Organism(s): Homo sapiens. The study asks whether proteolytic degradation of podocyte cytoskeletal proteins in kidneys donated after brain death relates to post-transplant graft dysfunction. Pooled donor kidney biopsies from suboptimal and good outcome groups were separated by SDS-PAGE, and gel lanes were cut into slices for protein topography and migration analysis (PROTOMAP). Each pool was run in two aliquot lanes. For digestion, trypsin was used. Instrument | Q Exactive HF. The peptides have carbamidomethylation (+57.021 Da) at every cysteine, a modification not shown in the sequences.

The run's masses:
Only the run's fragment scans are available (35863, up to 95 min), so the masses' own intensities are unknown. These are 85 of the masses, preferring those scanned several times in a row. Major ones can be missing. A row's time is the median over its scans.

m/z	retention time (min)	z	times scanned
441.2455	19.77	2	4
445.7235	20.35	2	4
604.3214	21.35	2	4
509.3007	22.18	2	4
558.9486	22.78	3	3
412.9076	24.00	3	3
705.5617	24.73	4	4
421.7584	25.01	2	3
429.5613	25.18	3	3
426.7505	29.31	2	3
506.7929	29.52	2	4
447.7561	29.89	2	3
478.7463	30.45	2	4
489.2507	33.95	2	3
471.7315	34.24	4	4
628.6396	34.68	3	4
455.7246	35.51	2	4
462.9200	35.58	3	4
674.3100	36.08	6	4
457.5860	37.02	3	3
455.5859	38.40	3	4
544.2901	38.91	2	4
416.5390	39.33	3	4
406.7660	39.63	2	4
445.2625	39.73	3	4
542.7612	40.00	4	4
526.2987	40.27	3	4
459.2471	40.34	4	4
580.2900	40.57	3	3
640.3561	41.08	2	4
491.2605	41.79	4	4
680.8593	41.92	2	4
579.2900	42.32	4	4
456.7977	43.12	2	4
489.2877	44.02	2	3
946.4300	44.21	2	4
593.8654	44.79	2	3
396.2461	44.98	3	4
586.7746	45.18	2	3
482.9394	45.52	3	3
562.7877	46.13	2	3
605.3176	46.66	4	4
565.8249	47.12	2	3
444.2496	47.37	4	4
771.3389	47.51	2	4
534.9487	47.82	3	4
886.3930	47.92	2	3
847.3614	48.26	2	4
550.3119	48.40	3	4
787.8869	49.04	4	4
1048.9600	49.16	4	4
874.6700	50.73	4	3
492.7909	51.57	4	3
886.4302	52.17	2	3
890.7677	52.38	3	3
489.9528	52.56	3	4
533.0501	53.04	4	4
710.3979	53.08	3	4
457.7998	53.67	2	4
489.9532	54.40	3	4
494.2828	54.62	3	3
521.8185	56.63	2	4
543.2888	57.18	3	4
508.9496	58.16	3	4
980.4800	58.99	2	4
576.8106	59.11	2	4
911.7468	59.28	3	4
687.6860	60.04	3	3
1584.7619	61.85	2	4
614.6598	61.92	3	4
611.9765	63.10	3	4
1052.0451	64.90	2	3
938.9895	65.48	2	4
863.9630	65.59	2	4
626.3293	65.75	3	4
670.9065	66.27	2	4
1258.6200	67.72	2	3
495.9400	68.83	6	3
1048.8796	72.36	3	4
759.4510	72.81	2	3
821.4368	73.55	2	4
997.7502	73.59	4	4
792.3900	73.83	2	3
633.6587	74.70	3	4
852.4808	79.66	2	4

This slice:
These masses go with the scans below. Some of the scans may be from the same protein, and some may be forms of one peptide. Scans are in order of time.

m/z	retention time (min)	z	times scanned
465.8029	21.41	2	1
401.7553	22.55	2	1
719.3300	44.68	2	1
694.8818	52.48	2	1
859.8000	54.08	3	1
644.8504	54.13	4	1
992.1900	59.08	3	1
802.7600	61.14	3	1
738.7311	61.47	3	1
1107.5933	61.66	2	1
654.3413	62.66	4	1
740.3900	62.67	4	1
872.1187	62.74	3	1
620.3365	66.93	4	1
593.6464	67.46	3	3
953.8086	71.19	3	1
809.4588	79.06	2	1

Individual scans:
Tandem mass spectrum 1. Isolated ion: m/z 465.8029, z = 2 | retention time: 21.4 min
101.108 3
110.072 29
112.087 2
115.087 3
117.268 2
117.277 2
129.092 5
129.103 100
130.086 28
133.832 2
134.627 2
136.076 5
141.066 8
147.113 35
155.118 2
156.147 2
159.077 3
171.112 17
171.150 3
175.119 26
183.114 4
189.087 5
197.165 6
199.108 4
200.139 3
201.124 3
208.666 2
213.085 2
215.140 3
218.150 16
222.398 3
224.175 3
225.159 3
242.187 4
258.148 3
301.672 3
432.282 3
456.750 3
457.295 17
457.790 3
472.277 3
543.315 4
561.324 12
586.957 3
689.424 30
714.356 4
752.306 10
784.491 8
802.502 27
Identified fragments: 101.108 is a1+; 129.103 is y1-H2O+; 130.086 is y1-NH3+; 147.113 is y1+; 200.139 is y2-H2O+; 201.124 is y2-NH3+; 215.140 is int. TL; 218.150 is y2+; 224.175 is b2-H2O+; 225.159 is b2-NH3+; 242.187 is b2+; 432.282 is y4+; 457.295 is parent-NH3++; 472.277 is int. LKET; 543.315 is y5-H2O+; 561.324 is y5+; 689.424 is y6+; 784.491 is b7+; 802.502 is y7+
Rank 1: KLKETLAK, probability 0.99

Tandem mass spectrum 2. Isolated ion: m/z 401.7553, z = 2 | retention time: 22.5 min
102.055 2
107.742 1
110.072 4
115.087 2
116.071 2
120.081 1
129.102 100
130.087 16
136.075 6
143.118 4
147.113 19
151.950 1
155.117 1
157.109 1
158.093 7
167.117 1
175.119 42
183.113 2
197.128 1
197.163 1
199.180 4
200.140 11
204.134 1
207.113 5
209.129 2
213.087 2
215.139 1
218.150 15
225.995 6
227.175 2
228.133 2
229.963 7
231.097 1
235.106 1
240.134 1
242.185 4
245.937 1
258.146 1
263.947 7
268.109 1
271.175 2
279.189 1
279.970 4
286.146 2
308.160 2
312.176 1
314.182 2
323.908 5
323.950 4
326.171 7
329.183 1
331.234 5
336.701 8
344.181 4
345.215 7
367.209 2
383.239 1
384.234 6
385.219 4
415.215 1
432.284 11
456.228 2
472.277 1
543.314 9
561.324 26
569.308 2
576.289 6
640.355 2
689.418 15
Relative to scan 1, the neutral mass is about 128.10 Da lighter. Recurring here: scan 1's y1+, y2+, y4+, y5+ and y6+.
Identified fragments: 102.055 is immonium E; 129.102 is y1-H2O+; 130.087 is y1-NH3+; 147.113 is y1+; 200.140 is y2-H2O+; 218.150 is y2+; 242.185 is b2+; 326.171 is int. ETL-H2O; 331.234 is y3+; 336.701 is y6-NH3++; 344.181 is int. ETL; 345.215 is y6++; 432.284 is y4+; 472.277 is b4+; 543.314 is y5-H2O+; 561.324 is y5+; 689.418 is y6+
Rank 1: LKETLAK, probability 0.99

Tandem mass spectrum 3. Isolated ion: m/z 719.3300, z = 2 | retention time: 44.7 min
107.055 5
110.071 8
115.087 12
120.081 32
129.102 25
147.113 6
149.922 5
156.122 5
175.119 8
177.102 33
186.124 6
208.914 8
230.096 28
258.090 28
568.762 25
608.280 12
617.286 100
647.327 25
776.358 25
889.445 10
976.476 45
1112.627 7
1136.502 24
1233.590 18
Identified fragments: 110.071 is immonium H; 120.081 is immonium F; 175.119 is y1+; 177.102 is a2+; 230.096 is int. PC-CO; 258.090 is int. PC; 568.762 is y9++; 608.280 is y10-H2O++; 617.286 is y10++; 647.327 is y5+; 776.358 is y6+; 889.445 is y7+; 976.476 is y8+; 1136.502 is y9+; 1233.590 is y10+
Rank 1: GFPCSLEHTFSR, probability 0.99

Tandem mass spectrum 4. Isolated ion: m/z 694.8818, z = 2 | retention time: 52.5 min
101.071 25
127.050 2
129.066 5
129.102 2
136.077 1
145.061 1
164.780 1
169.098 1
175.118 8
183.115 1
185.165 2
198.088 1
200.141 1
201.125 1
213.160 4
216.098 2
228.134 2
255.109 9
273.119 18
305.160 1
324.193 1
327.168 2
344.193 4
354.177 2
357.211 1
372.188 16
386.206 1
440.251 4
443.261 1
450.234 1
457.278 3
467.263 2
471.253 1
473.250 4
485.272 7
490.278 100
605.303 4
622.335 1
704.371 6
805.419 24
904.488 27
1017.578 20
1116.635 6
Identified fragments: 101.071 is immonium Q; 127.050 is b2-H2O+; 145.061 is b2+; 169.098 is int. PA; 175.118 is y1+; 185.165 is int. VL-CO; 198.088 is int. SQ-H2O; 200.141 is int. QV-CO; 201.125 is int. VT; 213.160 is int. VL; 216.098 is int. SQ; 228.134 is int. QV; 255.109 is b3-H2O+; 273.119 is b3+; 305.160 is y2-NH3+; 344.193 is a4+; 354.177 is b4-H2O+; 372.188 is b4+; 457.278 is a5+; 467.263 is b5-H2O+; 473.250 is y4-NH3+; 485.272 is b5+; 490.278 is y4+; 605.303 is y5+; 704.371 is y6+; 805.419 is y7+; 904.488 is y8+; 1017.578 is y9+; 1116.635 is y10+
Rank 1: GSQVLVTVDPAFR, probability 0.99

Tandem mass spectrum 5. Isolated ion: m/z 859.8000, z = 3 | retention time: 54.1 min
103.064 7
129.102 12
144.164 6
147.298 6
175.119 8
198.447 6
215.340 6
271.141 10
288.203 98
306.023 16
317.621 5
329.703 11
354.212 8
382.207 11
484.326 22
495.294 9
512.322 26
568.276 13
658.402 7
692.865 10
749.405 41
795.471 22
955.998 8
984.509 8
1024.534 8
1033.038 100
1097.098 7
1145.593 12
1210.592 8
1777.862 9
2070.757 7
Identified fragments: 175.119 is y1+; 271.141 is int. GVN; 288.203 is y2+; 329.703 is y5++; 382.207 is b4-NH3+; 484.326 is a5+; 495.294 is b5-NH3+; 512.322 is b5+; 568.276 is int. PGAQVD; 658.402 is y5+; 692.865 is y12++; 749.405 is y13++; 955.998 is y17++; 984.509 is y18++; 1024.534 is y19-NH3++; 1033.038 is y19++
Rank 1: KGVNLPGAQVDLPGLSEQDVRDLR picked at isotope +1, probability 0.90

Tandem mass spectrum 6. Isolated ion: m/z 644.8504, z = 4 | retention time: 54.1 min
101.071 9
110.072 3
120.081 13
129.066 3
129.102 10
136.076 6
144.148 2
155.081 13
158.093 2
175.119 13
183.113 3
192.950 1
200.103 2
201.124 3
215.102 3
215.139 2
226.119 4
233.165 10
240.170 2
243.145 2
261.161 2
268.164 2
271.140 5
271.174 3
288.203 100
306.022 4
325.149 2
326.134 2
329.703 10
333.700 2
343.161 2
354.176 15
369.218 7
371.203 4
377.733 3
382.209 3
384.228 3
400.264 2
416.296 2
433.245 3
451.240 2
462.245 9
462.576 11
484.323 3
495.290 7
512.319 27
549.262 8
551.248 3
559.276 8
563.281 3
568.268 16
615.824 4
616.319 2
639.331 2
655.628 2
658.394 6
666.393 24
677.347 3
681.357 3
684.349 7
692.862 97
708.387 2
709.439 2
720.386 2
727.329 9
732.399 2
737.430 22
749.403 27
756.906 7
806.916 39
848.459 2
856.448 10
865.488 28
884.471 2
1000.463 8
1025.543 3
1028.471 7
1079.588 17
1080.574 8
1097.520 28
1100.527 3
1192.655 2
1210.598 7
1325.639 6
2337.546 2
Identified fragments: 101.071 is immonium Q; 129.066 is int. GA; 155.081 is int. PG; 158.093 is y1-NH3+; 175.119 is y1+; 183.113 is int. LS-H2O; 200.103 is int. AQ; 201.124 is int. LS; 215.102 is int. VD; 226.119 is int. PGA; 268.164 is b3-NH3+; 271.140 is int. GVN; 271.174 is y2-NH3+; 288.203 is y2+; 329.703 is y5++; 333.700 is b7++; 343.161 is int. QVD; 354.176 is int. PGAQ; 369.218 is b8++; 371.203 is int. DVR; 382.209 is b4-NH3+; 433.245 is b9++; 451.240 is y7++; 462.245 is y12+++; 462.576 is y12+++ isotope; 484.323 is a5+; 495.290 is b5-NH3+; 512.319 is b5+; 559.276 is y9++; 568.268 is int. PGAQVD; 615.824 is y10++; 658.394 is y5+; 666.393 is b7+; 684.349 is y12-NH3++; 692.862 is y12++; 709.439 is a8+; 737.430 is b8+; 749.403 is y13++; 806.916 is y14++; 848.459 is b9-NH3+; 856.448 is y15++; 865.488 is b9+; 1079.588 is b11+; 1080.574 is y20-H2O++; 1100.527 is y9-NH3+; 1192.655 is b12+
Rank 1: KGVNLPGAQVDLPGLSEQDVRDLR, probability 0.99

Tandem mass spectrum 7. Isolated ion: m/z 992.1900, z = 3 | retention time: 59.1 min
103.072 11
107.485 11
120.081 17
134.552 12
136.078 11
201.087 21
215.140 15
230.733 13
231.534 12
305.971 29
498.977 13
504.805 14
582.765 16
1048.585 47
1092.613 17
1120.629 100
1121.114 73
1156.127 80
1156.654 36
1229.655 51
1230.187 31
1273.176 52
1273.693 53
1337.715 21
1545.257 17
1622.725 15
Identified fragments: no ion series assigned
Rank 1: none found

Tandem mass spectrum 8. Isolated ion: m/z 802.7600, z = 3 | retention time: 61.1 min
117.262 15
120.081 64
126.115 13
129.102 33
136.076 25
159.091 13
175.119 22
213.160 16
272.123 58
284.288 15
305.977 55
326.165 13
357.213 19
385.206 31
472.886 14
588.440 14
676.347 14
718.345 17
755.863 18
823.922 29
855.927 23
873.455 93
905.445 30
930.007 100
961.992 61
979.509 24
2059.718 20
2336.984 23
Identified fragments: 129.102 is a2+; 136.076 is immonium Y; 159.091 is immonium W; 175.119 is y1+; 272.123 is b3+; 357.213 is a4+; 385.206 is b4+; 718.345 is y12-H2O++; 755.863 is y13++; 823.922 is y15-CH4SO++; 855.927 is y15++; 873.455 is y16-CH4SO++; 905.445 is y16++; 961.992 is y17++
Rank 1: VGDLVIVVTGWRPGSGYTNIM(ox)R, probability 0.90

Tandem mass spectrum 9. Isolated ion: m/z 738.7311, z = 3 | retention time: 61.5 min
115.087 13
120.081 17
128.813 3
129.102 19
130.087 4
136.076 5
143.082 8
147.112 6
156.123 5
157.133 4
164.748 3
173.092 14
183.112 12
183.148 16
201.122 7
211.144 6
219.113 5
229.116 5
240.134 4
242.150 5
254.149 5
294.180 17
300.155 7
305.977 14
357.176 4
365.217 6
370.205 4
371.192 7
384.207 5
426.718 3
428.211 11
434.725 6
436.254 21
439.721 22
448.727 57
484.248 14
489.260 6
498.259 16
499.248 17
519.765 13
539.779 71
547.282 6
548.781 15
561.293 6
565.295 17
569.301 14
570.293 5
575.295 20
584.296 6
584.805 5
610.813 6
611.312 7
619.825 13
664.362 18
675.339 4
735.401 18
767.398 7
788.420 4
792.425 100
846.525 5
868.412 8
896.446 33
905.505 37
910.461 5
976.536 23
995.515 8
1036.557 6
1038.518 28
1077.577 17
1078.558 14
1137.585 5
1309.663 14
Identified fragments: 115.087 is a2+; 120.081 is immonium F; 129.102 is y1-H2O+; 130.087 is y1-NH3+; 143.082 is b2+; 147.112 is y1+; 173.092 is int. TA; 183.112 is y3++; 183.148 is int. PL-CO; 201.122 is int. LS; 211.144 is int. PL; 219.113 is int. AF; 229.116 is int. EV; 240.134 is b3+; 242.150 is int. AIG; 294.180 is y2+; 300.155 is int. AVE; 357.176 is int. GAVE; 365.217 is y3+; 371.192 is int. AVEA; 436.254 is y4+; 519.765 is b10++; 547.282 is y5-H2O+; 565.295 is y5+; 569.301 is b11++; 610.813 is b12-H2O++; 611.312 is b12-NH3++; 619.825 is b12++; 664.362 is y6+; 735.401 is y7+; 767.398 is b16-NH3++; 792.425 is y8+; 905.505 is y9+; 976.536 is y10+; 1036.557 is y20++; 1038.518 is b10+; 1077.577 is y11+; 1137.585 is b11+; 1309.663 is b13+
Rank 1: AAPLSRDPTEVTAIGAVEAAFK, probability 0.99

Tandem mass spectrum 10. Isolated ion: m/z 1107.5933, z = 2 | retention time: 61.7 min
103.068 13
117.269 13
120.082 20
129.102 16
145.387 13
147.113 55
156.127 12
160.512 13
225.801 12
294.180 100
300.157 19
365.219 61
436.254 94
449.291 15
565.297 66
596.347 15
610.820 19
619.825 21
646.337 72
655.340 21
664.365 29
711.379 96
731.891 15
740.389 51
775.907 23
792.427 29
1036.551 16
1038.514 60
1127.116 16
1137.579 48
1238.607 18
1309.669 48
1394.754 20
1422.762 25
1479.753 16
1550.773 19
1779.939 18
Same neutral mass as scan 9, in a different charge state and at about the same time. Recurring here: that scan's y1+, y2+, y3+, y4+, y5+, y6+, y8+ and y20++.
Identified fragments: 120.082 is immonium F; 129.102 is y1-H2O+; 147.113 is y1+; 294.180 is y2+; 300.157 is int. AVE; 365.219 is y3+; 436.254 is y4+; 565.297 is y5+; 596.347 is b6+; 610.820 is b12-H2O++; 619.825 is b12++; 646.337 is b13-H2O++; 655.340 is b13++; 664.365 is y6+; 711.379 is b7+; 731.891 is b15-NH3++; 740.389 is b15++; 775.907 is b16++; 792.427 is y8+; 1036.551 is y20++; 1038.514 is b10+; 1137.579 is b11+; 1309.669 is b13+; 1394.754 is a14+; 1422.762 is b14+; 1479.753 is b15+
Rank 1: AAPLSRDPTEVTAIGAVEAAFK, probability 0.99

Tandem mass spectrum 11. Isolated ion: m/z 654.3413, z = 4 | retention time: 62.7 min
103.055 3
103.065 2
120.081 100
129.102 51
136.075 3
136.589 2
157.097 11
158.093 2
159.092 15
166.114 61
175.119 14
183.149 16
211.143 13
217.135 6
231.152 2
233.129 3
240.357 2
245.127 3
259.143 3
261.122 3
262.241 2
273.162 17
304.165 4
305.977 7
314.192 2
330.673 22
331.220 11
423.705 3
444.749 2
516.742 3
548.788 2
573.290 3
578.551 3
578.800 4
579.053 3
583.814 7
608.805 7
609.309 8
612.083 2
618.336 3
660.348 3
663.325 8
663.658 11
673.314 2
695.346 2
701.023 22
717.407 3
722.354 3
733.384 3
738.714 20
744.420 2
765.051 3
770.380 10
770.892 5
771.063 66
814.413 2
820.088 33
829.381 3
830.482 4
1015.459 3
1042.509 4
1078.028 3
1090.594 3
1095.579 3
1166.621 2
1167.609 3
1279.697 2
Identified fragments: 120.081 is immonium F; 129.102 is a2+; 136.075 is immonium Y; 157.097 is b2+; 158.093 is y1-NH3+; 159.092 is immonium W; 166.114 is y2++; 175.119 is y1+; 183.149 is int. PL-CO; 211.143 is int. PL; 217.135 is int. FP-CO; 245.127 is int. FP; 273.162 is y4++; 304.165 is b3+; 314.192 is y2-NH3+; 330.673 is y5++; 331.220 is y2+; 423.705 is y7++; 516.742 is y8++; 573.290 is y9++; 578.551 is y19++++; 578.800 is y19++++ isotope; 579.053 is y19++++ 2nd isotope; 608.805 is y10++; 609.309 is y10++ isotope; 660.348 is y5+; 663.325 is y16+++; 663.658 is y16+++ isotope; 701.023 is y17+++; 738.714 is y18+++; 770.380 is y13++; 771.063 is y19+++; 820.088 is y20+++; 829.381 is y7-NH3+; 1015.459 is y8-NH3+; 1042.509 is y17-NH3++
Rank 1: GVFPLLYREPPEAIWADDVDRR, probability 0.99

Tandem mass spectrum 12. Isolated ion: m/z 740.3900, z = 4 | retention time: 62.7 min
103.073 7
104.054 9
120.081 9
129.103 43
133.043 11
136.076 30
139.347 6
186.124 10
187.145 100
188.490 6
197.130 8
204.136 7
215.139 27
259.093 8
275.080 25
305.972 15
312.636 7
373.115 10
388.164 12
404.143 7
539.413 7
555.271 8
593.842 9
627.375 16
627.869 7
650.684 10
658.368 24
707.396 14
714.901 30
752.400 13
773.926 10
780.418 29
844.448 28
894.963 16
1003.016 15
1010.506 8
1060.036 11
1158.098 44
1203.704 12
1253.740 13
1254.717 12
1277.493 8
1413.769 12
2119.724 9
Identified fragments: 104.054 is immonium M; 133.043 is a1+; 275.080 is b2+; 388.164 is b3+; 593.842 is y10++; 658.368 is y11++; 714.901 is y12++; 780.418 is y13++; 844.448 is y14++; 894.963 is y15++; 1010.506 is y17++; 1060.036 is y18++; 1158.098 is y20++
Rank 1: CNLAGKPVVCATQMLESMITKPRPTR, probability 0.90

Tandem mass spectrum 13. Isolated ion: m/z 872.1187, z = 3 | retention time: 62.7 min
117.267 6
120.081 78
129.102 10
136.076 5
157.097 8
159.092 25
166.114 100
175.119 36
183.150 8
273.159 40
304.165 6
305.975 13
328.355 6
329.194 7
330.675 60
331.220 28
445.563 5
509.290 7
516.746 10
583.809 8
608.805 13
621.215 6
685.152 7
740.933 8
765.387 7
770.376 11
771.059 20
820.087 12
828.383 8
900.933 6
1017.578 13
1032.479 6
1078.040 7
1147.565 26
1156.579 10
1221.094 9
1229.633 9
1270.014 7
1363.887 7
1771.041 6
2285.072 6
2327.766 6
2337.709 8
Same neutral mass as scan 11, in a different charge state and at about the same time. Shared peaks include scan 11's y2+, y2++, y4++, y5++, y8++, y10++, y13++ and y20+++.
Identified fragments: 120.081 is immonium F; 129.102 is a2+; 136.076 is immonium Y; 157.097 is b2+; 159.092 is immonium W; 166.114 is y2++; 175.119 is y1+; 273.159 is y4++; 304.165 is b3+; 330.675 is y5++; 331.220 is y2+; 516.746 is y8++; 608.805 is y10++; 770.376 is y13++; 820.087 is y20+++; 1032.479 is y8+; 1229.633 is y20++
Rank 1: GVFPLLYREPPEAIWADDVDRR, probability 0.90

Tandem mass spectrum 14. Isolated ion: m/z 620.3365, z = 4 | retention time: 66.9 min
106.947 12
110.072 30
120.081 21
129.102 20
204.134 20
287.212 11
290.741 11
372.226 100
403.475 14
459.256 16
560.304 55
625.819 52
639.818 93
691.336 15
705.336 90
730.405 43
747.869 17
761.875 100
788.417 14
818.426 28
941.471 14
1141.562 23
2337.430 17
Identified fragments: 110.072 is immonium H; 129.102 is y1-H2O+; 204.134 is y2+; 372.226 is y4+; 459.256 is y5+; 560.304 is y6+; 639.818 is b11++; 705.336 is b12++; 730.405 is y8+; 761.875 is b13++; 818.426 is b14++; 941.471 is b8+; 1141.562 is b10+
Rank 1: LARDEGWLAEHMLILGITSPAGK, probability 0.99

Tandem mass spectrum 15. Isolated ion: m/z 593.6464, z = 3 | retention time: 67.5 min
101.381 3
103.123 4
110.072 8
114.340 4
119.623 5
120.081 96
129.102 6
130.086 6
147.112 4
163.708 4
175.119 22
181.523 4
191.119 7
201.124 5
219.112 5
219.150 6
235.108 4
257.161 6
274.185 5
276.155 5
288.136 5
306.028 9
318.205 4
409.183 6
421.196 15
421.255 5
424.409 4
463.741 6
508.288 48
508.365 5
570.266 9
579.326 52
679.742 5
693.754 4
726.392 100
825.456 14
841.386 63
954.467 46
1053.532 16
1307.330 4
Identified fragments: 110.072 is immonium H; 120.081 is immonium F; 175.119 is y1+; 191.119 is int. FA-CO; 219.112 is int. FA; 235.108 is int. SF; 257.161 is y2-NH3+; 274.185 is y2+; 409.183 is int. HGVD; 421.196 is b8++; 421.255 is y3+; 508.288 is y4+; 570.266 is b5+; 579.326 is y5+; 726.392 is y6+; 825.456 is y7+; 841.386 is b8+; 954.467 is b9+; 1053.532 is b10+
Rank 1: FGVEHGVDIVFASFVR, probability 0.99

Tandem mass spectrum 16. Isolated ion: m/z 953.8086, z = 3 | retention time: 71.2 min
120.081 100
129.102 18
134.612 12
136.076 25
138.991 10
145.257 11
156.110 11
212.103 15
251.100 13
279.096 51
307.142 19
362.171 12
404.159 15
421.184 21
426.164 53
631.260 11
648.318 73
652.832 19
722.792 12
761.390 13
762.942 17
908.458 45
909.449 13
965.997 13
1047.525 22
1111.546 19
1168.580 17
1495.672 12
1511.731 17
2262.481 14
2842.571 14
Identified fragments: 120.081 is immonium F; 129.102 is y1-H2O+; 136.076 is immonium Y; 212.103 is int. PN; 251.100 is a2+; 279.096 is b2+; 307.142 is y2+; 362.171 is int. DFV; 404.159 is y3-NH3+; 421.184 is y3+; 426.164 is b3+; 761.390 is y7+; 908.458 is y8+; 1111.546 is y19++
Rank 1: YDFVLEYPRPVMPNMVFIGGINCK, probability 0.90

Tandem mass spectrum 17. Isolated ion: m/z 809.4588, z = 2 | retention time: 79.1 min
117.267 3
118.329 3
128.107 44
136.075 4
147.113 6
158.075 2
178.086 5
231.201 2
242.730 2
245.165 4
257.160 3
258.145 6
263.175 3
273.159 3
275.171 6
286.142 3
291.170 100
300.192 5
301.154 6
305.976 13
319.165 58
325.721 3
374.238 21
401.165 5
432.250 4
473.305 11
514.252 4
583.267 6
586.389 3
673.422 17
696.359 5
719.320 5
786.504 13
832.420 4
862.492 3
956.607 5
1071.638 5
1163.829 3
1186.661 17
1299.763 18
Identified fragments: 128.107 is a1+; 136.075 is immonium Y; 147.113 is y1+; 257.160 is y2-H2O+; 258.145 is y2-NH3+; 275.171 is y2+; 291.170 is a2+; 300.192 is int. SLV; 301.154 is b2-H2O+; 319.165 is b2+; 374.238 is y3+; 401.165 is int. IDDG; 432.250 is b3+; 473.305 is y4+; 586.389 is y5+; 673.422 is y6+; 719.320 is b6+; 786.504 is y7+; 832.420 is b7+; 956.607 is y9+; 1071.638 is y10+; 1186.661 is y11+; 1299.763 is y12+
Rank 1: (ac)-IYIDDGLISLVVQK, probability 0.85

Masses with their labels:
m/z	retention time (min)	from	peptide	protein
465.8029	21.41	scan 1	KLKETLAK	FAM98A
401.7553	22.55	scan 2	LKETLAK	FAM98A
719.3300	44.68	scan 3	GFPCSLEHTFSR	UGT1A6
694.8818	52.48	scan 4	GSQVLVTVDPAFR	PKLR
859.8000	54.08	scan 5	KGVNLPGAQVDLPGLSEQDVRDLR picked at isotope +1	PKLR
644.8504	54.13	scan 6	KGVNLPGAQVDLPGLSEQDVRDLR	PKLR
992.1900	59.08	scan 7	unlabelled	-
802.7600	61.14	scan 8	VGDLVIVVTGWRPGSGYTNIM(ox)R	PKLR
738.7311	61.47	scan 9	AAPLSRDPTEVTAIGAVEAAFK	PKLR
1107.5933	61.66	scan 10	AAPLSRDPTEVTAIGAVEAAFK	PKLR
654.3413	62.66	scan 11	GVFPLLYREPPEAIWADDVDRR	PKLR
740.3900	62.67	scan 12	CNLAGKPVVCATQMLESMITKPRPTR	PKLR
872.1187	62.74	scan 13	GVFPLLYREPPEAIWADDVDRR	PKLR
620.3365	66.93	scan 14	LARDEGWLAEHMLILGITSPAGK	PCK2
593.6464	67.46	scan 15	FGVEHGVDIVFASFVR	PKLR
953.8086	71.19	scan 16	YDFVLEYPRPVMPNMVFIGGINCK	UGT1A6
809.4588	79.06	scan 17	(ac)-IYIDDGLISLVVQK	PKLR

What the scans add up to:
- Scans 1 and 2: 2 peptides of Protein FAM98A (FAM98A, Q8NCA5). These scans cover residues 174-181 of its 518 residues.
- Scans 3 and 16: 2 peptides of UDP-glucuronosyltransferase 1A6 (UGT1A6, P19224). These scans cover residues 173-184 and 257-280 of its 532 residues.
- Scans 4, 5, 6, 8, 9, 10, 11, 12, 13, 15 and 17: 8 peptides of Pyruvate kinase PKLR (PKLR, P30613). These scans cover residues 180-192, 217-230, 250-289, 360-385, 444-465, 511-532 and 548-569 of its 574 residues.